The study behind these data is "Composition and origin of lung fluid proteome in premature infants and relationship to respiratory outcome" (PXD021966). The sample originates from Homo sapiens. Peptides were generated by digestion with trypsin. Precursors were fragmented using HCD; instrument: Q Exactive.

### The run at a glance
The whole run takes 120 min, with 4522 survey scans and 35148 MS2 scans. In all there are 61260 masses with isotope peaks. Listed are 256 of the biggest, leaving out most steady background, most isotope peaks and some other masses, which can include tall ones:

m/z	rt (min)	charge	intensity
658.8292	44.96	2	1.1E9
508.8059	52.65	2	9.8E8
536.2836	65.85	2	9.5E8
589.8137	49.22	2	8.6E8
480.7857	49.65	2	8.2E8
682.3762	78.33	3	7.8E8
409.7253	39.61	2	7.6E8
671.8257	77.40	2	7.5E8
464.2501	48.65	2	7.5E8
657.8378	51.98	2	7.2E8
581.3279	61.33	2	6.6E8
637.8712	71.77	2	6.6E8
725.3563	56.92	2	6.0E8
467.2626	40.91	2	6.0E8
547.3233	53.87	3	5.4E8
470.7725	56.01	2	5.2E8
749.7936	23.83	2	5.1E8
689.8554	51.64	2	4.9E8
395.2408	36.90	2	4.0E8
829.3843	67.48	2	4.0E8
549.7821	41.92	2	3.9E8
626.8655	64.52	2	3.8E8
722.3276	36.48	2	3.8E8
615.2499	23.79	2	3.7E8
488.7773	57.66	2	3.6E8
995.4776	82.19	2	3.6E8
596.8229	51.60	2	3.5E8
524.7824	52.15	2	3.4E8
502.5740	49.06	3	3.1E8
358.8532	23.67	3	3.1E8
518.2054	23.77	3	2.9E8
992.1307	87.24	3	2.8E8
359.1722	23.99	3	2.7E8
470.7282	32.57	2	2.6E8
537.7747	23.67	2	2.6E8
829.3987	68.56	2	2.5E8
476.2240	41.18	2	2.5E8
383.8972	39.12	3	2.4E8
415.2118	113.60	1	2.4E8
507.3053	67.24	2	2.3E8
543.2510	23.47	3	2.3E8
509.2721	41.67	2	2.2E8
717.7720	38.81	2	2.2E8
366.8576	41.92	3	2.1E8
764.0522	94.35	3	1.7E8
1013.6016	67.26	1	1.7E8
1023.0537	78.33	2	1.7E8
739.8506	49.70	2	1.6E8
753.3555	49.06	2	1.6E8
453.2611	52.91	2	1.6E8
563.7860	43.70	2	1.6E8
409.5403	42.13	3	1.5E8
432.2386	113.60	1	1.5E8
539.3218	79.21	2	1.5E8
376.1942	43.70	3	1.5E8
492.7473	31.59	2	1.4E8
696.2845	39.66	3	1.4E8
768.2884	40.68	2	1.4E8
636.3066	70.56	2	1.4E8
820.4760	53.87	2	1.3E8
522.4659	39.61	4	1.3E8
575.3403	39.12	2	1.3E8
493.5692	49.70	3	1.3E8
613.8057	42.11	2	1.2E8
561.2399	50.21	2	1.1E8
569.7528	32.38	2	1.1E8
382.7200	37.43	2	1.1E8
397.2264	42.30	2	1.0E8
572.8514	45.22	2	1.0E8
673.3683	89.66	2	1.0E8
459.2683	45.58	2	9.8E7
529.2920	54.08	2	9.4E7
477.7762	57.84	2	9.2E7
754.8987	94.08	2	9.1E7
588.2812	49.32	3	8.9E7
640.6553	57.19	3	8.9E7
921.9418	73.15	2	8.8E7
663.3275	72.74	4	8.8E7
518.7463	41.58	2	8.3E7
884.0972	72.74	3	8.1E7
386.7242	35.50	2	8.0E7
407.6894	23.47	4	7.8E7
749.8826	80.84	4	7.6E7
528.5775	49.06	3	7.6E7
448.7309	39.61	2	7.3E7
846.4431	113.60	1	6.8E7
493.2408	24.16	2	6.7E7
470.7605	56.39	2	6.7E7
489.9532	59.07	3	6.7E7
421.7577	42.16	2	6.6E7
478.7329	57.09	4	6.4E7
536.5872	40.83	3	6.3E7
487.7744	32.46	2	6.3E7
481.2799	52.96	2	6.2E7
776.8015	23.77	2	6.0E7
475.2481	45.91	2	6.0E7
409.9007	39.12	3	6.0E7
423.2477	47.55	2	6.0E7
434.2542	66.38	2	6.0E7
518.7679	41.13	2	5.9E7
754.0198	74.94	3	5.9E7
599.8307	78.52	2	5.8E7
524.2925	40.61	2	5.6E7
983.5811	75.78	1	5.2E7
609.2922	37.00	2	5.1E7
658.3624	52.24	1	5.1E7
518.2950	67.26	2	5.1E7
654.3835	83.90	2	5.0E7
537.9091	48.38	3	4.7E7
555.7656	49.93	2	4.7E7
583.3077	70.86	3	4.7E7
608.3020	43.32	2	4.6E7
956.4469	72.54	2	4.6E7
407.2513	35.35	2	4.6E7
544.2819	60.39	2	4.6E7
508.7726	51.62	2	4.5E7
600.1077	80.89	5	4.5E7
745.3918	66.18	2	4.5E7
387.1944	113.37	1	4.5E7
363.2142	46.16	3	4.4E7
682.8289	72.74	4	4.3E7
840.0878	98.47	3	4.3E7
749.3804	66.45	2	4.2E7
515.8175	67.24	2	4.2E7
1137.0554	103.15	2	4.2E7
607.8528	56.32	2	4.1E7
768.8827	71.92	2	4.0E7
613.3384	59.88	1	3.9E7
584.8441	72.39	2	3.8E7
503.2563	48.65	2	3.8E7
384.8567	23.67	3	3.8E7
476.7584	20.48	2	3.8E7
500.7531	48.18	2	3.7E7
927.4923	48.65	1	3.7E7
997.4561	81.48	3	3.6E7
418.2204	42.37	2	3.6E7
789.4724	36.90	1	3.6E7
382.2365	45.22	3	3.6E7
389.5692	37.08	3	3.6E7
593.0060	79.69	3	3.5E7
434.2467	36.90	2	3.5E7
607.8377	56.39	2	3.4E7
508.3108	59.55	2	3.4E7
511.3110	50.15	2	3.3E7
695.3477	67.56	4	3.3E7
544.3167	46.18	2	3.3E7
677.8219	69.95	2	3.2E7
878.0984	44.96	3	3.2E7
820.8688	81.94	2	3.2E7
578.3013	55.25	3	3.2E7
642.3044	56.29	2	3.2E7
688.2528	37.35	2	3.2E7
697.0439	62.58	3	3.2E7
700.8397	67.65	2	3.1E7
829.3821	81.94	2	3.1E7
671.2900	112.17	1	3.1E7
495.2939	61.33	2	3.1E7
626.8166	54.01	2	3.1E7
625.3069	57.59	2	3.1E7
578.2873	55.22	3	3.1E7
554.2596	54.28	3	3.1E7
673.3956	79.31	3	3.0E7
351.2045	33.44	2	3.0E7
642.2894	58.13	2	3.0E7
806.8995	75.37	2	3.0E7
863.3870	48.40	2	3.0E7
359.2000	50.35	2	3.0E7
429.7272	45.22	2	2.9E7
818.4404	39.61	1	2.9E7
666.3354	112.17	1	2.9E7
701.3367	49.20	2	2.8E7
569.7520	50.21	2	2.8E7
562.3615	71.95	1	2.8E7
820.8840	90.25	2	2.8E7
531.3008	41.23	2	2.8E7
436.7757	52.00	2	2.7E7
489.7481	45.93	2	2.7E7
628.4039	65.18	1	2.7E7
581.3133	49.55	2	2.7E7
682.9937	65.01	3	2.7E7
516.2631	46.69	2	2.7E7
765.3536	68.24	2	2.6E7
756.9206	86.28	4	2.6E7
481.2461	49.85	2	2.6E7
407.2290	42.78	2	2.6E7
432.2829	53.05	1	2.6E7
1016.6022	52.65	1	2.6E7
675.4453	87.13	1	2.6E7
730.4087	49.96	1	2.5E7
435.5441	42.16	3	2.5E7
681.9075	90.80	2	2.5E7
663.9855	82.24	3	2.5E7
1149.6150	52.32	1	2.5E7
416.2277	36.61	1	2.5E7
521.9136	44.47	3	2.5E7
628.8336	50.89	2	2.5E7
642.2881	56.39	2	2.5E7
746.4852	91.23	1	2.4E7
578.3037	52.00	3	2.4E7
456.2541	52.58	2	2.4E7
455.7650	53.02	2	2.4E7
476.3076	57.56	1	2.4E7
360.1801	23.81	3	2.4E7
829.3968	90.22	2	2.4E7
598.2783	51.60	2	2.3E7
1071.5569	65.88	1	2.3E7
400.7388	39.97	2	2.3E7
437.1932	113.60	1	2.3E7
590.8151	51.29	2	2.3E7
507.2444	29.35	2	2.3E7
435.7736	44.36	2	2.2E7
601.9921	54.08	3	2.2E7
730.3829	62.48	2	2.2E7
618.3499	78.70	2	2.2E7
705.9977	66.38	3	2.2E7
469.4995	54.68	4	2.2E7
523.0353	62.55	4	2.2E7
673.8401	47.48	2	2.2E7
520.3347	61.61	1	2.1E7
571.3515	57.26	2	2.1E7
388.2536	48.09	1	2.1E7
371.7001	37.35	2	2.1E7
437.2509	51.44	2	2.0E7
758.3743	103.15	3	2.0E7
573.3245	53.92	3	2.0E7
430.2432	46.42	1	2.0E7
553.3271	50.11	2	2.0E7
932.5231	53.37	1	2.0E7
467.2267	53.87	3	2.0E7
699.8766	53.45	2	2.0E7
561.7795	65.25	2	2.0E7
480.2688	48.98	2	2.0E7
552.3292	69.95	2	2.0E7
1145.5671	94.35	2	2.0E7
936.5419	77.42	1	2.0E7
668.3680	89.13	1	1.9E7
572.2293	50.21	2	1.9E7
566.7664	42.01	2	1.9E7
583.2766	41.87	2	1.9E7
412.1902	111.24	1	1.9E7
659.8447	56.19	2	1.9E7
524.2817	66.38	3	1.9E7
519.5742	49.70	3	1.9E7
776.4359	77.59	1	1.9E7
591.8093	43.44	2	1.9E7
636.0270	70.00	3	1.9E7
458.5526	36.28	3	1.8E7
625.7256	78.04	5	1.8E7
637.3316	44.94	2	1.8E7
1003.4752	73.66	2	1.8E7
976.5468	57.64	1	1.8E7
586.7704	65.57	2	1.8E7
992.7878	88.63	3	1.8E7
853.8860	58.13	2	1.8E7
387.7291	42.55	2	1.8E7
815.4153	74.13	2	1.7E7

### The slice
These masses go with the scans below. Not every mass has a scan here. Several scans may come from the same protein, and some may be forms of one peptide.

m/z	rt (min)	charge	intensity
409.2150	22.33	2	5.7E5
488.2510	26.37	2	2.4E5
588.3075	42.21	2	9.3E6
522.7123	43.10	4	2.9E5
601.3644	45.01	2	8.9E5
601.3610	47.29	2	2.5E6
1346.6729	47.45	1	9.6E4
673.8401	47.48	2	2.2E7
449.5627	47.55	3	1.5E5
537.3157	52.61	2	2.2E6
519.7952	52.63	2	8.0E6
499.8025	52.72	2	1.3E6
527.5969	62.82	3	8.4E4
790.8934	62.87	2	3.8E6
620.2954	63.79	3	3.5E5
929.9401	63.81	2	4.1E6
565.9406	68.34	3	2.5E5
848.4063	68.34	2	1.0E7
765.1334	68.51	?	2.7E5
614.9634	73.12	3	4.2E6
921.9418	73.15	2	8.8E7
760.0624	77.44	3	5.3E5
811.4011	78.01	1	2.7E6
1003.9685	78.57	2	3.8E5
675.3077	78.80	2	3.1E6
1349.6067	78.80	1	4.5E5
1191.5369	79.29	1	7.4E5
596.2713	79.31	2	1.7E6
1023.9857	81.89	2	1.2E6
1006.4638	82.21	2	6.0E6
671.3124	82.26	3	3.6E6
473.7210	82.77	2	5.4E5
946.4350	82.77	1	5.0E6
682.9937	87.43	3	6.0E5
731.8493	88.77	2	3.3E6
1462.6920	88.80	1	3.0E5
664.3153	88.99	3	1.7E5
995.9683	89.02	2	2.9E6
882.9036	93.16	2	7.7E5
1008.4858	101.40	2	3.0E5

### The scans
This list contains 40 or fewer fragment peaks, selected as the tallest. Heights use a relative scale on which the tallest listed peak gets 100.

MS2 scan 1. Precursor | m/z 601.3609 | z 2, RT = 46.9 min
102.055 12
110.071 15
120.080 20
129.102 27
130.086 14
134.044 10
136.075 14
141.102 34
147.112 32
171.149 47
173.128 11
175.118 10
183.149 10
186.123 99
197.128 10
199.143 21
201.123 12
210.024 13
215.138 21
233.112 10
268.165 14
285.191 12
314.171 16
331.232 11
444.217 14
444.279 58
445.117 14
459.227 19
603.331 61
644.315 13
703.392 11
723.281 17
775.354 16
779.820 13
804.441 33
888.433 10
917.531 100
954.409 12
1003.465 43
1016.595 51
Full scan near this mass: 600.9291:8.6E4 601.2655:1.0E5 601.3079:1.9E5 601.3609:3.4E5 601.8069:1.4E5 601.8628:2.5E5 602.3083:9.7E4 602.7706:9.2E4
Annotated peaks: {"y(1) +K": 147.112, "y(3) +AI": 331.232, "y(7)": 703.392, "y(8) +T": 804.441, "y(9) +L": 917.531, "y(10) +V": 1016.595, "b(1) +(cam)-K": 186.123, "b(2) +V": 285.191, "y(1)-H2O": 129.102, "y(1)-NH3": 130.086, "b(2)-NH3": 268.165}
Rank 1: (cam)-KVLTSLGDAIK
Match confidence: tentative, 55%
Next best: K(cam)VLTSLGDAIK (speculative, 35%)

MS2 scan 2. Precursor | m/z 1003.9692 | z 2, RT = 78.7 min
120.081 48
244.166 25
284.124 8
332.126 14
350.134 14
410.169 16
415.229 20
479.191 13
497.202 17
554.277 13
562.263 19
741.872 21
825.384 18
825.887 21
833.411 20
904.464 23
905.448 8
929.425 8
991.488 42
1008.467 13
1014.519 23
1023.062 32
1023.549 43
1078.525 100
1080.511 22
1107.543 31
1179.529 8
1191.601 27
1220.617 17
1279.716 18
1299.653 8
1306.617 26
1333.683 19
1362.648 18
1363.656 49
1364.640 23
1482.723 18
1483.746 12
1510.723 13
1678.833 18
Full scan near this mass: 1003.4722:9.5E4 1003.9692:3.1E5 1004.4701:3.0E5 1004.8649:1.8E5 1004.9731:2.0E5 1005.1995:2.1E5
Annotated peaks: {"y(2) +PK": 244.166, "y(4) +GN": 415.229, "y(5) +M(ox)": 562.263, "y(8) +SAI": 833.411, "y(9) +A": 904.464, "y(10) +S": 991.488, "y(11) +S": 1078.525, "y(12) +L": 1191.601, "y(13) +N(deam)": 1306.617, "y(14) +G": 1363.656, "y(15) +F": 1510.723, "b(3) +FFD": 410.169, "b(4) +S": 497.202, "y(11)-CH4SO": 1014.519, "y(14)-CH4SO": 1299.653, "b(4)-H2O": 479.191, "int FDS-H2O": 332.126, "int FDS": 350.134, "Imm-F": 120.081}
Rank 1: FFDSFGN(deam)LSSASAIM(ox)GNPK
Match confidence: firm, 98%

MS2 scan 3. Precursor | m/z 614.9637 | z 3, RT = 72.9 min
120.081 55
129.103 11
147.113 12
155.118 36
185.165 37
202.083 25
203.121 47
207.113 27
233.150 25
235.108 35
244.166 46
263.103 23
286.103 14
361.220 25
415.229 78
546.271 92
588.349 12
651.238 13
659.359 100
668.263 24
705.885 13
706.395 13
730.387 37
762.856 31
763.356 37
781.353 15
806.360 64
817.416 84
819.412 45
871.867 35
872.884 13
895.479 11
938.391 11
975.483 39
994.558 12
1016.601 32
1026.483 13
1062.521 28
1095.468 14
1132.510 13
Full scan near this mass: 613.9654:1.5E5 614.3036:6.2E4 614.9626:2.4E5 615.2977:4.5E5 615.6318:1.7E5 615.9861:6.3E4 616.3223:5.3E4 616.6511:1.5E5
Annotated peaks: {"y(1) +K": 147.113, "y(2) +P": 244.166, "y(4) +GN": 415.229, "y(5) +M": 546.271, "y(6) +I": 659.359, "y(7) +A": 730.387, "y(8) +S": 817.416, "y(10) +SA": 975.483, "y(11) +S": 1062.521, "b(2) +FD": 263.103, "b(6)": 668.263, "b(7) +L": 781.353, "y(1)-H2O": 129.103, "b(6)-NH3": 651.238, "b(7)-H2O": 763.356, "b(9)-NH3": 938.391, "b(11)-H2O": 1095.468, "a(2)": 235.108, "Imm-F": 120.081}
Rank 1: FDSFGNLSSASAIMGNPK
Match confidence: firm, 99%

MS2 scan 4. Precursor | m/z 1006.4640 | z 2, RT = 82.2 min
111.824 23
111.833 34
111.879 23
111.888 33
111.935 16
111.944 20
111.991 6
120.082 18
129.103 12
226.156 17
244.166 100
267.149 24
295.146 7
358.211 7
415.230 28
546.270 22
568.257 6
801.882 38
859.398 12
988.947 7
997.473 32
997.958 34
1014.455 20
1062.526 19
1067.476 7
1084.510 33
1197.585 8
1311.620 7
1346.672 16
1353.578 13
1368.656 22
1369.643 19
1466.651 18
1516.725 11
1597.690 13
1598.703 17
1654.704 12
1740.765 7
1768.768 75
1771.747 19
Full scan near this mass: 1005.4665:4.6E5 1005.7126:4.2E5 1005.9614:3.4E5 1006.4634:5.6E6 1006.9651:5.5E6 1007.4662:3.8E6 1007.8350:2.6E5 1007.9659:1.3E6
Annotated peaks: no ion series assigned
Rank 1: unassigned

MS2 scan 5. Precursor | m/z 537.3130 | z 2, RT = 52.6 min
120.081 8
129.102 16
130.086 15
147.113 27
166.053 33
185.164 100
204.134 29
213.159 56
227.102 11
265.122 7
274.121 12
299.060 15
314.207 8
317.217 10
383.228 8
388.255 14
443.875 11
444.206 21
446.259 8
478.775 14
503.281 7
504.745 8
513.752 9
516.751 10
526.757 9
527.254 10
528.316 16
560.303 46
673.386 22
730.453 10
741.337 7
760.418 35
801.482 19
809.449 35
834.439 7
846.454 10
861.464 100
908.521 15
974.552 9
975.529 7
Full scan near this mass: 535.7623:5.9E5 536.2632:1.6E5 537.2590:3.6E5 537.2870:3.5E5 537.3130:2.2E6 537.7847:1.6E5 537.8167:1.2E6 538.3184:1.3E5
Annotated peaks: no ion series assigned
Rank 1: no reliable match

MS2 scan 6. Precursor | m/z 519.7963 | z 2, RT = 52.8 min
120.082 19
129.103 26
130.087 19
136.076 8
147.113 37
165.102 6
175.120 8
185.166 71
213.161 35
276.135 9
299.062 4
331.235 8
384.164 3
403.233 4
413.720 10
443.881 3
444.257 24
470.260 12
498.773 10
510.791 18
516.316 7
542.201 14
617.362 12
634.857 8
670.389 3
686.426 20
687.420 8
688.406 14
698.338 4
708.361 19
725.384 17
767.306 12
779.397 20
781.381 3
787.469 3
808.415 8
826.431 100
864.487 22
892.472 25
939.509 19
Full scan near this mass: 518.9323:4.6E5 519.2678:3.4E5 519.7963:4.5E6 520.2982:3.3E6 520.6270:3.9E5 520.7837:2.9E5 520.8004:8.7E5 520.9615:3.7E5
Annotated peaks: {"y(1) +K": 147.113, "y(3) +AI": 331.235, "y(7)": 725.384, "y(8) +T": 826.431, "y(8)++": 413.720, "y(9) +L": 939.509, "y(9)++": 470.260, "b(2) +VL": 213.161, "b(7)": 708.361, "b(8) +A": 779.397, "b(9) +I": 892.472, "y(1)-H2O": 129.103, "y(1)-NH3": 130.087, "y(8)-H2O": 808.415, "a(2)": 185.166, "a(9)": 864.487, "prec-H2O++": 510.791}
Rank 1: VLTSLGDAIK plus a sodium ion in place of a proton (+21.982 Da), site not determined
Match confidence: good, 90%

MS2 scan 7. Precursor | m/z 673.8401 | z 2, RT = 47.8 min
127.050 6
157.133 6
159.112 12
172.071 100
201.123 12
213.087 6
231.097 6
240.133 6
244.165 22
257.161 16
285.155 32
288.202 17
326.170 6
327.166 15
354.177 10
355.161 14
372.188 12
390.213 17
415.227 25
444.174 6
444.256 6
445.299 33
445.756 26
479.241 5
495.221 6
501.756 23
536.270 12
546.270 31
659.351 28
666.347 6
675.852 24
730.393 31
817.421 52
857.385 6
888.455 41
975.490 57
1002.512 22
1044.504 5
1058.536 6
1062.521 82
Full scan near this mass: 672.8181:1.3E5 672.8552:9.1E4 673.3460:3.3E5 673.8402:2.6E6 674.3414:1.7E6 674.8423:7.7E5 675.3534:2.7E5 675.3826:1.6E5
Compared with scan 3, this peptide measures about 496.20 Da lighter. The peaks in common include that scan's y(2), y(4), y(5), y(6), y(7), y(8), y(10) and y(11). Moved by the same mass: scan 3's b(7) to 285.155 (b(3) here).
Annotated peaks: {"y(2) +PK": 244.165, "y(4) +GN": 415.227, "y(5) +M": 546.270, "y(6) +I": 659.351, "y(7) +A": 730.393, "y(8) +S": 817.421, "y(9) +A": 888.455, "y(10) +S": 975.490, "y(11) +S": 1062.521, "b(2) +GN": 172.071, "b(3) +L": 285.155, "b(4) +S": 372.188, "y(10)-H2O++": 479.241, "y(11)-H2O": 1044.504, "b(4)-H2O": 354.177, "b(4)-NH3": 355.161, "a(3)": 257.161, "int LS": 201.123}
Rank 1: GNLSSASAIMGNPK
Match confidence: firm, 99%

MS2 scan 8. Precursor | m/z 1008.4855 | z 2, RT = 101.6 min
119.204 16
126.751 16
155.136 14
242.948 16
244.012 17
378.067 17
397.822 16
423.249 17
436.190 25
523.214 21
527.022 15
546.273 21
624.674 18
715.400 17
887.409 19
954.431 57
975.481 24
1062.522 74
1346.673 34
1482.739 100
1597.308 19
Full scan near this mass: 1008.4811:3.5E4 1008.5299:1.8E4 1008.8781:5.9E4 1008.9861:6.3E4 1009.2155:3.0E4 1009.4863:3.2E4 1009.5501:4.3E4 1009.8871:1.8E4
Annotated peaks: {"y(5)": 546.273, "y(10)": 975.481, "y(11) +S": 1062.522, "y(14) +GNL": 1346.673, "b(3) +(+26)-FFD": 436.190, "b(4) +S": 523.214, "b(8)": 954.431}
Rank 1: (+26)-FFDSFGNLSSASAIMGNPK
Match confidence: tentative, 40%

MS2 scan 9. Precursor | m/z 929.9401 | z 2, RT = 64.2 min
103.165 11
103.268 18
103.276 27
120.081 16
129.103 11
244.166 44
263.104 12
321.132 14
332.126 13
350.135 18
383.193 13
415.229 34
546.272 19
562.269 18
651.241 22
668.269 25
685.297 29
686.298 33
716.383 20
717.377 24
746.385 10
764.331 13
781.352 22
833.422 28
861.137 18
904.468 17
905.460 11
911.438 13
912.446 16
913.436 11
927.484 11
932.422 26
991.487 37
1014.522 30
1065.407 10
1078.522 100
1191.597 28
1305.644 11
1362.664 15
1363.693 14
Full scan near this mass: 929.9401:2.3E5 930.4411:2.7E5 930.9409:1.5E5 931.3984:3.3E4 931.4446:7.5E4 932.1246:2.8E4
Relative to scan 3, the neutral mass is about 16.00 Da heavier. Recurring here: scan 3's b(2), b(6), b(7), y(2) and y(4). Shifted by that mass: scan 3's y(5) to 562.269, y(7) to 746.385, y(8) to 833.422, y(10) to 991.487, y(11) to 1078.522.
Annotated peaks: {"y(2) +PK": 244.166, "y(4) +GN": 415.229, "y(5) +M(ox)": 562.269, "y(7) +AI": 746.385, "y(8) +S": 833.422, "y(9) +A": 904.468, "y(10) +S": 991.487, "y(11) +S": 1078.522, "y(12) +L": 1191.597, "y(13) +N": 1305.644, "y(14) +G": 1362.664, "b(2) +FD": 263.104, "b(3) +S": 350.135, "b(6) +FGN": 668.269, "b(7) +L": 781.352, "y(1)-H2O": 129.103, "y(11)-CH4SO": 1014.522, "b(3)-H2O": 332.126, "b(6)-NH3": 651.241, "b(7)-NH3": 764.331, "Imm-F": 120.081}
Rank 1: FDSFGNLSSASAIM(ox)GNPK
Match confidence: firm, 99%

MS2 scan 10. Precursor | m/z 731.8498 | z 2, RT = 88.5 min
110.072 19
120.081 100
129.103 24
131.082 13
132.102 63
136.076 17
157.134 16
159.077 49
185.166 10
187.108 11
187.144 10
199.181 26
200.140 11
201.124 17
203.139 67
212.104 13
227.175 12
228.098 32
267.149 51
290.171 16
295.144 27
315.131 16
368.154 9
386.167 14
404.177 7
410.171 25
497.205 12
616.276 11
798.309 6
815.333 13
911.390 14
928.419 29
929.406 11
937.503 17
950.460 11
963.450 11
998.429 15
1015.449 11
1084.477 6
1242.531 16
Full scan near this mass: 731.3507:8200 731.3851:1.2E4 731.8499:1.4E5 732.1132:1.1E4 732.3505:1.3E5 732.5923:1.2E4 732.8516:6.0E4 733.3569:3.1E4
Annotated peaks: {"y(1) +I": 132.102, "y(2) +A": 203.139, "y(3) +S": 290.171, "b(2) +FF": 295.144, "b(3) +D": 410.171, "b(4) +S": 497.205, "b(7) +FGN": 815.333, "b(8) +L": 928.419, "b(9) +S": 1015.449, "b(7)-NH3": 798.309, "b(8)-NH3": 911.390, "b(9)-NH3": 998.429, "b(10)-H2O": 1084.477, "b(12)-H2O": 1242.531, "a(2)": 267.149, "int SA-CO": 131.082, "int SA": 159.077, "int LS": 201.124, "Imm-F": 120.081}
Rank 1: FFDSFGNLSSASAI
Match confidence: firm, 99%

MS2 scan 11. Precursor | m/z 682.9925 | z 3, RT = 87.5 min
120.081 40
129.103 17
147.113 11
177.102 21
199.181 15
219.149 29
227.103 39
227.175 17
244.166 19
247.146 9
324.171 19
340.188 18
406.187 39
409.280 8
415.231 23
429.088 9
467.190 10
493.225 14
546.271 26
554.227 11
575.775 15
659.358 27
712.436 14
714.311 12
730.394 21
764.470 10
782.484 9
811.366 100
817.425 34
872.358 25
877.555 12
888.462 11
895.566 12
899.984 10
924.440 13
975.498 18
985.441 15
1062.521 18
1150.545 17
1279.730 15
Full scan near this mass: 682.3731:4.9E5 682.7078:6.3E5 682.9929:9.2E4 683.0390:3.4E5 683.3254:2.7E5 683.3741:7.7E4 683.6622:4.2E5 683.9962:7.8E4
Compared with scan 3, the neutral mass is about 204.09 Da heavier. The peaks in common include scan 3's y(2), y(4), y(5), y(6), y(7), y(8), y(10) and y(11). Shifted by that mass: scan 3's b(2) to 467.190 (b(3) here), b(6) to 872.358 (b(7) here), b(7) to 985.441 (b(8) here).
Annotated peaks: {"y(1) +K": 147.113, "y(2) +P": 244.166, "y(4) +GN": 415.231, "y(5) +M": 546.271, "y(6) +I": 659.358, "y(7) +A": 730.394, "y(8) +S": 817.425, "y(9) +A": 888.462, "y(10) +S": 975.498, "y(11) +S": 1062.521, "b(3) +(cam)-FFD": 467.190, "b(4) +S": 554.227, "b(7) +FGN": 872.358, "b(8) +L": 985.441, "y(1)-H2O": 129.103, "a(1)": 177.102, "a(2)": 324.171, "Imm-F": 120.081}
Rank 1: (cam)-FFDSFGNLSSASAIMGNPK
Match confidence: tentative, 60%
Next best: FFD(cam)SFGNLSSASAIMGNPK (speculative, 10%)

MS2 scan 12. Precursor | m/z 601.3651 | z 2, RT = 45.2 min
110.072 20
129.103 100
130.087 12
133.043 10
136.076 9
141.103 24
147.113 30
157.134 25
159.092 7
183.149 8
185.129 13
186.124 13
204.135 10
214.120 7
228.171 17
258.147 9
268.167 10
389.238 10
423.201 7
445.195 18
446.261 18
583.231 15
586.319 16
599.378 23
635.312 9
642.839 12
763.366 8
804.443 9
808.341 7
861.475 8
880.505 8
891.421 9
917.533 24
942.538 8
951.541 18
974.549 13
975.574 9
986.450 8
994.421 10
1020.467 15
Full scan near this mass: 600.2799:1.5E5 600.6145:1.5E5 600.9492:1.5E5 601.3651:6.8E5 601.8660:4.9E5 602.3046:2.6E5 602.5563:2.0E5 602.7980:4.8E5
Annotated peaks: {"y(1) +K": 147.113, "y(4) +DAI": 446.261, "y(8)": 804.443, "y(9) +L": 917.533, "b(1) +(cam)-K": 186.124, "y(1)-H2O": 129.103, "y(1)-NH3": 130.087, "b(2)-NH3": 268.167, "int SLG": 258.147}
Rank 1: (cam)-KVLTSLGDAIK
Match confidence: speculative, 25%
Next best: K(cam)VLTSLGDAIK (speculative, 15%)

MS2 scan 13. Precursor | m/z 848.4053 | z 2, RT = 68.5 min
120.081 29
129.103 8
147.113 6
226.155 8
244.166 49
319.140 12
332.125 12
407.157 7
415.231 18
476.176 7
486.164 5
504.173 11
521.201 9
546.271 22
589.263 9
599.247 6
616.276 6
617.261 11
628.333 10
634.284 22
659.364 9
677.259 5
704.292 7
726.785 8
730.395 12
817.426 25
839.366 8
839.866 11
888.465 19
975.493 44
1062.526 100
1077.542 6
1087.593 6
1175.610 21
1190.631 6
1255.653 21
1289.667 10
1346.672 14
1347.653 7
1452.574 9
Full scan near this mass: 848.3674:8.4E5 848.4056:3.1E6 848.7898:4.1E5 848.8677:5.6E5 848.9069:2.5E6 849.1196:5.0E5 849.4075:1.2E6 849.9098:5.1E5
Against scan 3, the neutral mass is about 147.07 Da lighter. Recurring here: scan 3's y(1), y(2), y(4), y(5), y(7), y(8), y(10) and y(11). Moved by the same mass: that scan's b(6) to 521.201 (b(5) here), b(7) to 634.284 (b(6) here).
Annotated peaks: {"y(1) +K": 147.113, "y(2) +P": 244.166, "y(4) +GN": 415.231, "y(5) +M": 546.271, "y(7) +AI": 730.395, "y(8) +S": 817.426, "y(9) +A": 888.465, "y(10) +S": 975.493, "y(11) +S": 1062.526, "y(12) +L": 1175.610, "y(13) +N": 1289.667, "y(14) +G": 1346.672, "b(4)": 407.157, "b(5) +N": 521.201, "b(6) +L": 634.284, "y(1)-H2O": 129.103, "y(2)-H2O": 226.155, "b(3)-H2O": 332.125, "b(5)-NH3": 504.173, "b(6)-H2O": 616.276, "b(6)-NH3": 617.261, "b(7)-NH3": 704.292, "int FGN": 319.140, "Imm-F": 120.081}
Rank 1: DSFGNLSSASAIMGNPK
Match confidence: firm, 99%

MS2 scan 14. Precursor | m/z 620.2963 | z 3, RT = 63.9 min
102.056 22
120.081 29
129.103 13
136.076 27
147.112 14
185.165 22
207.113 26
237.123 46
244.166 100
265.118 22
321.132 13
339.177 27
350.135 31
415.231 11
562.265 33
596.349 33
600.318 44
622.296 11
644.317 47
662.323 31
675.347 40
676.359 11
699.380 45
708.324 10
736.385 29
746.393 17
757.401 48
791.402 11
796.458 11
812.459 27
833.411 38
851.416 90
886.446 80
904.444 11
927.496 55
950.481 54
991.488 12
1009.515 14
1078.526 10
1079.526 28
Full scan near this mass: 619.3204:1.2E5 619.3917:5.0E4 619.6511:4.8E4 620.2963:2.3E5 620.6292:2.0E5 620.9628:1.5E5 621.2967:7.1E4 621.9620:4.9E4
Same neutral mass as scan 9, at another charge and at about the same time. The peaks in common include that scan's b(3), y(2), y(4), y(5), y(7), y(8), y(10) and y(11).
Annotated peaks: {"y(1) +K": 147.112, "y(2) +P": 244.166, "y(4) +GN": 415.231, "y(5) +M(ox)": 562.265, "y(6) +I": 675.347, "y(7) +A": 746.393, "y(8) +S": 833.411, "y(9) +A": 904.444, "y(10) +S": 991.488, "y(11) +S": 1078.526, "b(3) +FDS": 350.135, "y(1)-H2O": 129.103, "y(9)-H2O": 886.446, "y(10)-CH4SO": 927.496, "y(13)-H2O++": 644.317, "Imm-F": 120.081}
Rank 1: FDSFGNLSSASAIM(ox)GNPK
Match confidence: firm, 99%

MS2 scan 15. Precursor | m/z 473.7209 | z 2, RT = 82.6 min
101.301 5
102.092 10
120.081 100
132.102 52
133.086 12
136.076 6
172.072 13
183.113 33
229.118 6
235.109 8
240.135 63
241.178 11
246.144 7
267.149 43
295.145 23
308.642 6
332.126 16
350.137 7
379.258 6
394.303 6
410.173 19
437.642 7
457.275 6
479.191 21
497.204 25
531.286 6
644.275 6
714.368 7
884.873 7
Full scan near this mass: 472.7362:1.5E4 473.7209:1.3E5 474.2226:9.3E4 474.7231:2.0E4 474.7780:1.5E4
Compared with scan 10, this peptide measures about 516.26 Da lighter. Recurring here: that scan's b(2), b(3), b(4) and y(1).
Annotated peaks: {"y(1) +L": 132.102, "y(2) +N": 246.144, "b(2) +FF": 295.145, "b(3) +D": 410.173, "b(4) +S": 497.204, "b(5) +F": 644.275, "y(2)-NH3": 229.118, "b(4)-H2O": 479.191, "a(2)": 267.149, "int GN": 172.072, "int SF": 235.109, "int FDS-H2O": 332.126, "int FDS": 350.137, "Imm-F": 120.081}
Rank 1: FFDSFGNL
Match confidence: firm, 99%

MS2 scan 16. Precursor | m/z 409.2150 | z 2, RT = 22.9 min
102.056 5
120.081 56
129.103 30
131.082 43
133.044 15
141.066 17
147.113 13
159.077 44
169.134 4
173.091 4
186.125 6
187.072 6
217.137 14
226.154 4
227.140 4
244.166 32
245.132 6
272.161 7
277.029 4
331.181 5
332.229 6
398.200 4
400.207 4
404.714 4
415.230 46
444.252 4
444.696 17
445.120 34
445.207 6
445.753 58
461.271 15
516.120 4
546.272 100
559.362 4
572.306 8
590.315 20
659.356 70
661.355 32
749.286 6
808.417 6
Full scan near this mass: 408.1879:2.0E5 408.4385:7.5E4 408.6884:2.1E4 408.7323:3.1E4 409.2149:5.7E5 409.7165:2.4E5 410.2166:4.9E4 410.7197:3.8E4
Compared with scan 7, the neutral mass is about 529.25 Da lighter. Recurring here: scan 7's y(2), y(4), y(5) and y(6).
Annotated peaks: {"y(1) +K": 147.113, "y(2) +P": 244.166, "y(4) +GN": 415.230, "y(5) +M": 546.272, "y(6) +I": 659.356, "b(2) +SA": 159.077, "b(3) +I": 272.161, "y(1)-H2O": 129.103, "y(2)-H2O": 226.154, "y(2)-NH3": 227.140, "y(4)-NH3": 398.200, "b(2)-H2O": 141.066, "a(2)": 131.082, "prec-H2O++": 400.207, "int IM-CO": 217.137, "int IM": 245.132}
Rank 1: SAIMGNPK
Match confidence: firm, 99%

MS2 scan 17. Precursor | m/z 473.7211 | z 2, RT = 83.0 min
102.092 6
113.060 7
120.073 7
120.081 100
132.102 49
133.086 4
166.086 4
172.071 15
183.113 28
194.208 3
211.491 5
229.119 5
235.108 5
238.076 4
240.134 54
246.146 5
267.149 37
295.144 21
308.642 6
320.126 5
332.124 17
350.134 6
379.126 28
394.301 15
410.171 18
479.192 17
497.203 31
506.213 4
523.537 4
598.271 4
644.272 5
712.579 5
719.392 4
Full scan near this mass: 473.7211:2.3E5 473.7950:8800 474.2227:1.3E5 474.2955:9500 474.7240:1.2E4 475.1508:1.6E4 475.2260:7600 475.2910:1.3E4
The same precursor as scan 15 and at about the same time. Shared peaks include that scan's b(2), b(3), b(4), b(5), y(1) and y(2).
Annotated peaks: {"y(1) +L": 132.102, "y(2) +N": 246.146, "b(2) +FF": 295.144, "b(3) +D": 410.171, "b(4) +S": 497.203, "b(5) +F": 644.272, "y(2)-NH3": 229.119, "b(4)-H2O": 479.192, "a(2)": 267.149, "int GN": 172.071, "int SF": 235.108, "int FDS-H2O": 332.124, "int FDS": 350.134, "Imm-F": 120.081}
Rank 1: FFDSFGNL
Match confidence: firm, 99%

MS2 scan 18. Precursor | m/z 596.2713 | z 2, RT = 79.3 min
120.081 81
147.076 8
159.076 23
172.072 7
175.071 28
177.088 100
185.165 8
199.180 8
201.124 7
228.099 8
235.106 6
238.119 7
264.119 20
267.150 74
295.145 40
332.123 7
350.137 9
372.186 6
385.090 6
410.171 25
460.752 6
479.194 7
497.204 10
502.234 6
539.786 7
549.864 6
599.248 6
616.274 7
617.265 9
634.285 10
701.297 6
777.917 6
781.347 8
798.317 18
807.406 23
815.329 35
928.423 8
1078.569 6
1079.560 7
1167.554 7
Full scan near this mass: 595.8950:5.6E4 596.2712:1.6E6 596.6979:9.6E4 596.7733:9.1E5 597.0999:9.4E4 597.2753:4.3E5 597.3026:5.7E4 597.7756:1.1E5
Compared with scan 17, this peptide measures about 245.10 Da heavier. The peaks in common include scan 17's b(2), b(3) and b(4).
Annotated peaks: {"y(2) +SA": 177.088, "y(3) +S": 264.119, "b(2) +FF": 295.145, "b(3) +D": 410.171, "b(4) +S": 497.204, "b(6) +FG": 701.297, "b(7) +N": 815.329, "b(8) +L": 928.423, "y(2)-H2O": 159.076, "b(4)-H2O": 479.194, "b(7)-NH3": 798.317, "a(2)": 267.150, "int SS-CO": 147.076, "int GN": 172.072, "int SS": 175.071, "int LS": 201.124, "int SF": 235.106, "int FDS-H2O": 332.123, "int FDS": 350.137, "int GNLS": 372.186, "Imm-F": 120.081}
Rank 1: FFDSFGNLSSA
Match confidence: firm, 99%

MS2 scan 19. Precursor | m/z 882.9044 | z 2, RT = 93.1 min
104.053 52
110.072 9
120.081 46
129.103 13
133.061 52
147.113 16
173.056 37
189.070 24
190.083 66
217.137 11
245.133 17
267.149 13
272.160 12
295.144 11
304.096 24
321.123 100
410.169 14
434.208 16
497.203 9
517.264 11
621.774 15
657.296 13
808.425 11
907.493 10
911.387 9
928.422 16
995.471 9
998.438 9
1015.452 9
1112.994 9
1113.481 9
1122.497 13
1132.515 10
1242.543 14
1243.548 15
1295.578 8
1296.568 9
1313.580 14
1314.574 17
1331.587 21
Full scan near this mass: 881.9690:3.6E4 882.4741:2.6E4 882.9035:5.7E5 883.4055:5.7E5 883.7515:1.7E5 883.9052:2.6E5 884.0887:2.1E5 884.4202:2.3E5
Relative to scan 10, the neutral mass is about 302.11 Da heavier. Recurring here: that scan's b(2), b(3), b(4), b(8) and b(9). Moved by the same mass: scan 10's y(1) to 434.208 (y(4) here).
Annotated peaks: {"y(1) +N": 133.061, "y(2) +G": 190.083, "y(3) +M": 321.123, "y(4) +I": 434.208, "b(2) +FF": 295.144, "b(3) +D": 410.169, "b(4) +S": 497.203, "b(8)": 928.422, "b(9) +S": 1015.452, "b(13)": 1331.587, "y(2)-NH3": 173.056, "y(3)-NH3": 304.096, "b(8)-NH3": 911.387, "b(12)-H2O": 1242.543, "b(13)-H2O": 1313.580, "b(13)-NH3": 1314.574, "a(2)": 267.149, "int MG": 189.070, "int IM-CO": 217.137, "int IM": 245.133, "int SAI": 272.160, "Imm-M": 104.053, "Imm-F": 120.081, "b(12)-H2O 13C": 1243.548}
Rank 1: FFDSFGNLSSASAIMGN
Match confidence: firm, 99%

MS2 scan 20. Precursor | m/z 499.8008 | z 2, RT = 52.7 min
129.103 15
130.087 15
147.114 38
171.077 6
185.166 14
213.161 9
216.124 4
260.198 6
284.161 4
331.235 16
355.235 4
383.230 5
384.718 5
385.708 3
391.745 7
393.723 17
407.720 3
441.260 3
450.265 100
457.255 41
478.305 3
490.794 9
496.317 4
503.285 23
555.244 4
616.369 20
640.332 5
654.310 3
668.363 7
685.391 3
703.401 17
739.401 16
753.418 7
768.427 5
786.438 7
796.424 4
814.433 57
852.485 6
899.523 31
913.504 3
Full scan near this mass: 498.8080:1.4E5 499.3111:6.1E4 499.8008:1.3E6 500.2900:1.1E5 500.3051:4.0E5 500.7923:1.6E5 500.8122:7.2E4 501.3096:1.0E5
Against scan 6, the neutral mass is about 39.99 Da lighter. Shared peaks include scan 6's b(2), y(1) and y(3). Moved by the same mass, divided by the ion's charge: that scan's b(7) to 668.363, b(8) to 739.401, b(9) to 852.485, y(8) to 786.438, y(8)++ to 393.723.
Annotated peaks: {"y(1) +K": 147.114, "y(2) +I": 260.198, "y(3) +A": 331.235, "y(5) +GD": 503.285, "y(6) +L": 616.369, "y(7) +S": 703.401, "y(8) +T(-h2o)": 786.438, "y(8)++": 393.723, "y(9) +L": 899.523, "y(9)++": 450.265, "b(2) +VL": 213.161, "b(4) +T(-h2o)S": 383.230, "b(5) +L": 496.317, "b(7) +GD": 668.363, "b(8) +A": 739.401, "b(9) +I": 852.485, "y(1)-H2O": 129.103, "y(1)-NH3": 130.087, "y(7)-H2O": 685.391, "y(8)-H2O": 768.427, "y(8)-H2O++": 384.718, "y(9)-H2O++": 441.260, "b(5)-H2O": 478.305, "a(2)": 185.166, "a(4)": 355.235, "prec-H2O++": 490.794, "int T(-h2o)S": 171.077, "int LT(-h2o)S": 284.161}
Rank 1: VLT(-h2o)SLGDAIK
Match confidence: good, 90%

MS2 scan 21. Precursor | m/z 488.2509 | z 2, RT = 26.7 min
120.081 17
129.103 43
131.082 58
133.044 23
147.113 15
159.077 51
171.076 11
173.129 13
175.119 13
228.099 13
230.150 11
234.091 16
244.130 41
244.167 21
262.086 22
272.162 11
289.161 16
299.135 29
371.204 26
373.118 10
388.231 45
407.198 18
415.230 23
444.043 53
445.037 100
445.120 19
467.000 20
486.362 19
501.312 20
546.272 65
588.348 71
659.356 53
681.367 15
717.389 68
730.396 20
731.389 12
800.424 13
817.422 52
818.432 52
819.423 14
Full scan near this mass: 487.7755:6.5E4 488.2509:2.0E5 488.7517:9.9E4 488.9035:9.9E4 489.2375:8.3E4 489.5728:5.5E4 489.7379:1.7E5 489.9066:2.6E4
Relative to scan 16, this peptide measures about 158.07 Da heavier. The peaks in common include that scan's b(2), y(1), y(2), y(4), y(5) and y(6).
Annotated peaks: {"y(1) +K": 147.113, "y(2) +P": 244.167, "y(4) +GN": 415.230, "y(5) +M": 546.272, "y(6) +I": 659.356, "y(7) +A": 730.396, "y(8) +S": 817.422, "b(2) +SA": 159.077, "y(1)-H2O": 129.103, "b(3)-H2O": 228.099, "b(4)-H2O": 299.135, "a(2)": 131.082, "int SAI": 272.162, "y(8) 13C": 818.432}
Rank 1: SASAIMGNPK
Match confidence: firm, 99%

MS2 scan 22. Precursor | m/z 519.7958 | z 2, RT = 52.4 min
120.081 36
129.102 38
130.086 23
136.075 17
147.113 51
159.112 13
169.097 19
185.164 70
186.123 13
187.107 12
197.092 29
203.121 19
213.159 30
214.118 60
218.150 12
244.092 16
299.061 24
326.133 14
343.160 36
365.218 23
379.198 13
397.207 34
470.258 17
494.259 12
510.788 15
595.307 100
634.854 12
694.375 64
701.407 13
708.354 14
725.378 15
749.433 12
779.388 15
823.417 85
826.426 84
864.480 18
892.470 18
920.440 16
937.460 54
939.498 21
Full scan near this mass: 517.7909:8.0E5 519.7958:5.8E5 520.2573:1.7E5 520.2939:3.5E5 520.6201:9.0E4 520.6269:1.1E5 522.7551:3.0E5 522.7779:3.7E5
Same precursor as scan 6 and at about the same time. Recurring here: that scan's b(2), b(7), b(8), b(9), y(1), y(7), y(8) and y(9)++.
Annotated peaks: {"y(1) +K": 147.113, "y(7)": 725.378, "y(8) +T": 826.426, "y(9)++ +L": 470.258, "b(2) +VL": 213.159, "b(7)": 708.354, "b(8) +A": 779.388, "b(9) +I": 892.470, "y(1)-H2O": 129.102, "y(1)-NH3": 130.086, "a(2)": 185.164, "a(9)": 864.480, "prec-H2O++": 510.788}
Rank 1: VLTSLGDAIK with a sodium ion in place of a proton (+21.982 Da); the site is not settled
Match confidence: good, 90%

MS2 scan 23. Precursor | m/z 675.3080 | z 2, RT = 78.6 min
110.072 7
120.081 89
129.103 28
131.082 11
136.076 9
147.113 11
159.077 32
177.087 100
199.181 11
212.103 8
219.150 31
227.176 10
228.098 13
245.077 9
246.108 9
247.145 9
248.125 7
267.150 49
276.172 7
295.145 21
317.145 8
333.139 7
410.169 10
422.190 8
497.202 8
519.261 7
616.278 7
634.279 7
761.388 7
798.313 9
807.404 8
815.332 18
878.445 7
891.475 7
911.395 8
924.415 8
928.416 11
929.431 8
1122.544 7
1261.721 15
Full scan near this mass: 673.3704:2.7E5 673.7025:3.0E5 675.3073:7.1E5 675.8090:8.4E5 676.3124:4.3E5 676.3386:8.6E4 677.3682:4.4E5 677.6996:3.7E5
Against scan 10, this peptide measures about 113.08 Da lighter. The peaks in common include scan 10's b(2), b(3), b(4), b(7) and b(8). Moved by the same mass: that scan's y(3) to 177.087 (y(2) here).
Annotated peaks: {"y(2) +SA": 177.087, "y(3) +A": 248.125, "y(5) +SS": 422.190, "b(2) +FF": 295.145, "b(3) +D": 410.169, "b(4) +S": 497.202, "b(7) +FGN": 815.332, "b(8) +L": 928.416, "y(2)-H2O": 159.077, "y(4)-H2O": 317.145, "b(7)-NH3": 798.313, "b(8)-NH3": 911.395, "a(2)": 267.150, "int SSA-H2O": 228.098, "int SSA": 246.108, "int SSAS": 333.139, "Imm-F": 120.081}
Rank 1: FFDSFGNLSSASA
Match confidence: firm, 99%

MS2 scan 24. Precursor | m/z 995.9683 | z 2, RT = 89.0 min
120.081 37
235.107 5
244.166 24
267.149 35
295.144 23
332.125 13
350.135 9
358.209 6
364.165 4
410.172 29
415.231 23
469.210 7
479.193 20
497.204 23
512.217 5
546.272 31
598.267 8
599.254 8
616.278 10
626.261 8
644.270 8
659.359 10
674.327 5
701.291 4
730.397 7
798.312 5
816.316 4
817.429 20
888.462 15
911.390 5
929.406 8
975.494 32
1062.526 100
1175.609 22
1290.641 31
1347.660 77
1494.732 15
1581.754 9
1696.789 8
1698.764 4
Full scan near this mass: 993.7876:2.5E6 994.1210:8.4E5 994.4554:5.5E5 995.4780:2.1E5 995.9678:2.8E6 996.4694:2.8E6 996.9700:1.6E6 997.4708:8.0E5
Compared with scan 2, this peptide measures about 16.00 Da lighter. Recurring here: that scan's b(3), b(4), y(2) and y(4). Moved by the same mass: that scan's y(5) to 546.272, y(9) to 888.462, y(10) to 975.494, y(11) to 1062.526, y(12) to 1175.609.
Annotated peaks: {"y(2) +PK": 244.166, "y(3) +N": 358.209, "y(4) +G": 415.231, "y(5) +M": 546.272, "y(6) +I": 659.359, "y(7) +A": 730.397, "y(8) +S": 817.429, "y(9) +A": 888.462, "y(10) +S": 975.494, "y(11) +S": 1062.526, "y(12) +L": 1175.609, "y(13) +N(deam)": 1290.641, "y(14) +G": 1347.660, "y(14)++": 674.327, "y(15) +F": 1494.732, "y(16) +S": 1581.754, "y(17) +D": 1696.789, "b(2) +FF": 295.144, "b(3) +D": 410.172, "b(4) +S": 497.204, "b(5) +F": 644.270, "b(6) +G": 701.291, "b(7) +N(deam)": 816.316, "b(8) +L": 929.406, "b(4)-H2O": 479.193, "b(5)-H2O": 626.261, "b(7)-H2O": 798.312, "b(8)-H2O": 911.390, "a(2)": 267.149, "a(4)": 469.210, "a(5)": 616.278, "int SF": 235.107, "int FDS-H2O": 332.125, "int FDS": 350.135, "Imm-F": 120.081}
Rank 1: FFDSFGN(deam)LSSASAIMGNPK
Match confidence: firm, 99%

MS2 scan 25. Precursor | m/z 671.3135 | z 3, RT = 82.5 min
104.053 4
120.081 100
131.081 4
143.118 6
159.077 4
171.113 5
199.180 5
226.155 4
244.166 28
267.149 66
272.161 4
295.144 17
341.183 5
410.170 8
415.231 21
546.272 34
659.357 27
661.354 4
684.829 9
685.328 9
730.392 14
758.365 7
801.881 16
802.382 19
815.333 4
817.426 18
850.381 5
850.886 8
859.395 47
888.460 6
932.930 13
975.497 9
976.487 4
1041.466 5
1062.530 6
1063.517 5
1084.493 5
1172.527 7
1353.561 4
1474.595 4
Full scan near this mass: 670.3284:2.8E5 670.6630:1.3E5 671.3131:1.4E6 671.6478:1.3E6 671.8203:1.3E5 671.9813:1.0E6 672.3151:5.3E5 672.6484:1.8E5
Annotated peaks: no ion series assigned
Rank 1: none found

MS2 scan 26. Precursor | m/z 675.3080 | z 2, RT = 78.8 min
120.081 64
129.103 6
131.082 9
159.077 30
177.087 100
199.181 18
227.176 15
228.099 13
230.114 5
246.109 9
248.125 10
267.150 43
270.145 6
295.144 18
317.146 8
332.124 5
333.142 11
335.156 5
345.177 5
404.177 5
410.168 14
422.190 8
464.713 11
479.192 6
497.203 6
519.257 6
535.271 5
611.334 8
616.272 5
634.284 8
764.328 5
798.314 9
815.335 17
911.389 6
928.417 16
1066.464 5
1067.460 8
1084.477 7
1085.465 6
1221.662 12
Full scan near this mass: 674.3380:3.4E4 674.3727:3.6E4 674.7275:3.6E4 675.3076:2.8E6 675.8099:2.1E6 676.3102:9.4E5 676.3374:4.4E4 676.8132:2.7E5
The same precursor as scan 23 and at about the same time. Shared peaks include scan 23's b(2), b(3), b(4), b(7), b(8), y(2), y(3) and y(5).
Annotated peaks: {"y(2) +SA": 177.087, "y(3) +A": 248.125, "y(4) +S": 335.156, "y(5) +S": 422.190, "y(6) +L": 535.271, "b(2) +FF": 295.144, "b(3) +D": 410.168, "b(4) +S": 497.203, "b(7) +FGN": 815.335, "b(8) +L": 928.417, "y(2)-H2O": 159.077, "y(3)-H2O": 230.114, "y(4)-H2O": 317.146, "y(5)-H2O": 404.177, "b(4)-H2O": 479.192, "b(7)-NH3": 798.314, "b(8)-NH3": 911.389, "b(10)-H2O": 1084.477, "b(10)-NH3": 1085.465, "a(2)": 267.150, "int SSA-H2O": 228.099, "int SSA": 246.109, "int SSAS": 333.142, "Imm-F": 120.081}
Rank 1: FFDSFGNLSSASA
Match confidence: firm, 99%

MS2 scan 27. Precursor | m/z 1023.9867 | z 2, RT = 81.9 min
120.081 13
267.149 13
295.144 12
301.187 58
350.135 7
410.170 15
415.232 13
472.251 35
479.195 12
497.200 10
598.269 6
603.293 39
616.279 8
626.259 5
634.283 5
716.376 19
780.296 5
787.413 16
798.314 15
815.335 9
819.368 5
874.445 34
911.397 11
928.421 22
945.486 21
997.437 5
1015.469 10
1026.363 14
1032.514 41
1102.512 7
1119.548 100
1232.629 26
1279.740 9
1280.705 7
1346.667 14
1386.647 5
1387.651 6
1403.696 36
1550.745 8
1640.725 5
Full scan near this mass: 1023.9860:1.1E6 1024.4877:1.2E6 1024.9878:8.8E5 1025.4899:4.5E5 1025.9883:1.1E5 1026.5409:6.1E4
Annotated peaks: no ion series assigned
Rank 1: no reliable match

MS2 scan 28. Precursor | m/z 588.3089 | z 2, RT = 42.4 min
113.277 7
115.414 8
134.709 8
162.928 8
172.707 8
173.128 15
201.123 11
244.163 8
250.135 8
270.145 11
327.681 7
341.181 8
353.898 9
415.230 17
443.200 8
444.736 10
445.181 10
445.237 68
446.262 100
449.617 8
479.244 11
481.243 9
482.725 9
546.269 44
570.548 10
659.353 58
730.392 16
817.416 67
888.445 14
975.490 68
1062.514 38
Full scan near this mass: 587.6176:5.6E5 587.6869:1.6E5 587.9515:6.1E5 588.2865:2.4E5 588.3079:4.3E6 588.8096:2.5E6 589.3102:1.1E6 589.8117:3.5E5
Against scan 7, the neutral mass is about 171.06 Da lighter. Recurring here: scan 7's y(4), y(5), y(6), y(7), y(8), y(9), y(10) and y(11). Moved by the same mass: scan 7's b(4) to 201.123 (b(2) here).
Annotated peaks: {"y(2) +PK": 244.163, "y(4) +GN": 415.230, "y(5) +M": 546.269, "y(6) +I": 659.353, "y(7) +A": 730.392, "y(8) +S": 817.416, "y(9) +A": 888.445, "y(9)++": 444.736, "y(10) +S": 975.490, "y(11) +S": 1062.514, "b(2) +LS": 201.123, "y(10)-H2O++": 479.244, "b(3)-H2O": 270.145, "b(4)-H2O": 341.181, "a(2)": 173.128}
Rank 1: LSSASAIMGNPK
Match confidence: firm, 99%

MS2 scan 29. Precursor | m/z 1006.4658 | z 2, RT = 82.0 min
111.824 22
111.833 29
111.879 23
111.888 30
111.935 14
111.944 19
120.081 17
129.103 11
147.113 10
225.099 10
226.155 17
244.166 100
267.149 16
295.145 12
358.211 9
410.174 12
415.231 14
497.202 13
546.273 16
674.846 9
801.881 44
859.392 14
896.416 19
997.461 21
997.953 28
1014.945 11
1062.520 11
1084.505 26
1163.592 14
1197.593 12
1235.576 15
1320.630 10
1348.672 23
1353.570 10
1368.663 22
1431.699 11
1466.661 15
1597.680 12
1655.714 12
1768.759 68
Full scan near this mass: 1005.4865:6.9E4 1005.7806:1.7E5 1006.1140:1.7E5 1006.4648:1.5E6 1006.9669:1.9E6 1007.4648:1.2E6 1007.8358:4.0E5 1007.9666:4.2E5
Annotated peaks: no ion series assigned
Rank 1: no peptide assigned

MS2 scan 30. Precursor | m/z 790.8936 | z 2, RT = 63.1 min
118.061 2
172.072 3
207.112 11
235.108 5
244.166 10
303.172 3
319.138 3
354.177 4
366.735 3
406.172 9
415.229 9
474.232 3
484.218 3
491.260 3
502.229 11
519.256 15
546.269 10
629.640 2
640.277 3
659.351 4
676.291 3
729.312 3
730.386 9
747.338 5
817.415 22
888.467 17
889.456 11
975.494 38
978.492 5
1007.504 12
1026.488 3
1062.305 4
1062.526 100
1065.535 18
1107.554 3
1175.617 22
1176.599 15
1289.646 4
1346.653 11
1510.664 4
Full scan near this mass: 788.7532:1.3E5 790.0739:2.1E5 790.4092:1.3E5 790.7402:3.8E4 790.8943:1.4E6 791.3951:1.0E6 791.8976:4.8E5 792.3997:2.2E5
Relative to scan 13, this peptide measures about 115.02 Da lighter. The peaks in common include scan 13's y(7), y(8), y(9), y(10), y(11), y(12), y(13) and y(14). Moved by the same mass: scan 13's b(5) to 406.172 (b(4) here), b(6) to 519.256 (b(5) here).
Annotated peaks: {"y(2) +PK": 244.166, "y(4) +GN": 415.229, "y(5) +M": 546.269, "y(6) +I": 659.351, "y(7) +A": 730.386, "y(8) +S": 817.415, "y(9) +A": 888.467, "y(10) +S": 975.494, "y(11) +S": 1062.526, "y(12) +L": 1175.617, "y(13) +N": 1289.646, "y(14) +G": 1346.653, "b(2) +SF": 235.108, "b(4) +GN": 406.172, "b(5) +L": 519.256, "b(5)-NH3": 502.229, "b(7)-NH3": 676.291, "b(8)-NH3": 747.338, "a(2)": 207.112, "a(5)": 491.260, "int GN": 172.072, "int FGN": 319.138}
Rank 1: SFGNLSSASAIMGNPK
Match confidence: firm, 99%

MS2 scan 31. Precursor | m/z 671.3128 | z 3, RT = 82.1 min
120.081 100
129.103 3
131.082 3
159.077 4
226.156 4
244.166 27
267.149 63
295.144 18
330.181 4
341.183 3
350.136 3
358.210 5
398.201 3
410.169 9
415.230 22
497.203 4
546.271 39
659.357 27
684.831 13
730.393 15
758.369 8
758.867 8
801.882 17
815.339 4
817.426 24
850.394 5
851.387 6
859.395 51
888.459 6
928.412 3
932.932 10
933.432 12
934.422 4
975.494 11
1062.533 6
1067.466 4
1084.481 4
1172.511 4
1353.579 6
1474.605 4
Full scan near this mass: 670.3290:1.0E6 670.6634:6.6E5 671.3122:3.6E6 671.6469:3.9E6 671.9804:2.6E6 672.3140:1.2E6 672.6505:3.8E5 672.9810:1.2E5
Annotated peaks: no ion series assigned
Rank 1: unassigned

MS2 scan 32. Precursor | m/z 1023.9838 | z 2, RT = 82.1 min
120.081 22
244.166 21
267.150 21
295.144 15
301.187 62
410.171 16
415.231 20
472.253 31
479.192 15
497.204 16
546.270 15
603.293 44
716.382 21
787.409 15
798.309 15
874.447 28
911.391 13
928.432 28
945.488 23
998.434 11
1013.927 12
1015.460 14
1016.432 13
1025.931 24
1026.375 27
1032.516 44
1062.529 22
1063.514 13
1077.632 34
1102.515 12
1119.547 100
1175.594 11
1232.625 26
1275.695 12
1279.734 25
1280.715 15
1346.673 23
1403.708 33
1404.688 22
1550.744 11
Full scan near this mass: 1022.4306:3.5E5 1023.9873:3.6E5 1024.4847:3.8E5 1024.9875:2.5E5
Annotated peaks: {"y(2) +PK(cam)": 301.187, "y(3) +N": 415.231, "y(4) +G": 472.253, "y(5) +M": 603.293, "y(6) +I": 716.382, "y(7) +A": 787.409, "y(8) +S": 874.447, "y(9) +A": 945.488, "y(10) +S": 1032.516, "y(11) +S": 1119.547, "y(12) +L": 1232.625, "y(13) +N": 1346.673, "y(14) +G": 1403.708, "b(2) +FF": 295.144, "b(3) +D": 410.171, "b(4) +S": 497.204, "b(8)": 928.432, "b(9) +S": 1015.460, "y(11)-NH3": 1102.515, "b(4)-H2O": 479.192, "b(7)-NH3": 798.309, "b(8)-NH3": 911.391, "b(9)-NH3": 998.434, "a(2)": 267.150, "Imm-F": 120.081}
Rank 1: FFDSFGNLSSASAIMGNPK(cam)
Match confidence: speculative, 35%
Next best: FFDSFGNLSSASAIM(cam)GNPK (speculative, 20%)

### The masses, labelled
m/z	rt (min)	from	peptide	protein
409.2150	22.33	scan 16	SAIMGNPK	HBG2 (or a close relative)
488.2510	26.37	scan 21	SASAIMGNPK	HBG2 (or a close relative)
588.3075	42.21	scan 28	LSSASAIMGNPK	HBG2 (or a close relative)
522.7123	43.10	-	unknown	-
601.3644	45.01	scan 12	(cam)-KVLTSLGDAIK (only a guess)	HBG2 (or a close relative), if the peptide is right
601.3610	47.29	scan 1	(cam)-KVLTSLGDAIK (site uncertain)	HBG2 (or a close relative)
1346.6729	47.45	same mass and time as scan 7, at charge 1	GNLSSASAIMGNPK	HBG2 (or a close relative)
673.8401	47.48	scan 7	GNLSSASAIMGNPK	HBG2 (or a close relative)
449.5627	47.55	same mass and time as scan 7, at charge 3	GNLSSASAIMGNPK	HBG2 (or a close relative)
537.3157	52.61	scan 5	unknown	-
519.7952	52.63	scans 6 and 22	VLTSLGDAIK with a sodium ion in place of a proton (+21.982 Da); the site is not settled	HBG2 (or a close relative)
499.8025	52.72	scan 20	VLT(-h2o)SLGDAIK	HBG2 (or a close relative)
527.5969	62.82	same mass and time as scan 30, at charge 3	SFGNLSSASAIMGNPK	HBG2 (or a close relative)
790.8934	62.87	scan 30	SFGNLSSASAIMGNPK	HBG2 (or a close relative)
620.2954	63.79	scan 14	FDSFGNLSSASAIM(ox)GNPK	HBG2 (or a close relative)
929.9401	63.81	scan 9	FDSFGNLSSASAIM(ox)GNPK	HBG2 (or a close relative)
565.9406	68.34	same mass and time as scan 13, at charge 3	DSFGNLSSASAIMGNPK	HBG2 (or a close relative)
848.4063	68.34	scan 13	DSFGNLSSASAIMGNPK	HBG2 (or a close relative)
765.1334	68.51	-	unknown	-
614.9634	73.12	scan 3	FDSFGNLSSASAIMGNPK	HBG2 (or a close relative)
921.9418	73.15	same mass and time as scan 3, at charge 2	FDSFGNLSSASAIMGNPK	HBG2 (or a close relative)
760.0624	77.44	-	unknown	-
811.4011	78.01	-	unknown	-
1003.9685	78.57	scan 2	FFDSFGN(deam)LSSASAIM(ox)GNPK	HBG2 (or a close relative)
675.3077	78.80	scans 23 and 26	FFDSFGNLSSASA	HBG2 (or a close relative)
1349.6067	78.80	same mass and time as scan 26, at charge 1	FFDSFGNLSSASA	HBG2 (or a close relative)
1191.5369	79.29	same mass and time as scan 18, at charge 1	FFDSFGNLSSA	HBG2 (or a close relative)
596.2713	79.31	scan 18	FFDSFGNLSSA	HBG2 (or a close relative)
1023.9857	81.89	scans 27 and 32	FFDSFGNLSSASAIMGNPK(cam) (only a guess)	HBG2 (or a close relative), if the peptide is right
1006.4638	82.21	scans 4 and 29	unknown	-
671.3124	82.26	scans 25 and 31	unknown	-
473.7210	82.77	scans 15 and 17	FFDSFGNL	HBG2 (or a close relative)
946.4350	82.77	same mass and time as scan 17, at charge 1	FFDSFGNL	HBG2 (or a close relative)
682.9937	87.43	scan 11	(cam)-FFDSFGNLSSASAIMGNPK (uncertain)	HBG2 (or a close relative), if the peptide is right
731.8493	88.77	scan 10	FFDSFGNLSSASAI	HBG2 (or a close relative)
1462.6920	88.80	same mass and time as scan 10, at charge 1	FFDSFGNLSSASAI	HBG2 (or a close relative)
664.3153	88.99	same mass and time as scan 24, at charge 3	FFDSFGN(deam)LSSASAIMGNPK	HBG2 (or a close relative)
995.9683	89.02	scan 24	FFDSFGN(deam)LSSASAIMGNPK	HBG2 (or a close relative)
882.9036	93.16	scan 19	FFDSFGNLSSASAIMGN	HBG2 (or a close relative)
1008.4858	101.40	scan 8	(+26)-FFDSFGNLSSASAIMGNPK (only a guess)	HBG2 (or a close relative), if the peptide is right

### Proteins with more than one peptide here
- Scans 1, 2, 3, 6, 7, 9, 10, 13, 14, 15, 16, 17, 18, 19, 20, 21, 22, 23, 24, 26, 28 and 30: 15 peptides of Hemoglobin subunit gamma-2 (HBG2, P69892). These scans cover residues 42-60 and 67-77 of its 147 residues. 13 of the peptides could also come from a close relative. Scans 8, 11, 12 and 32 may belong here too.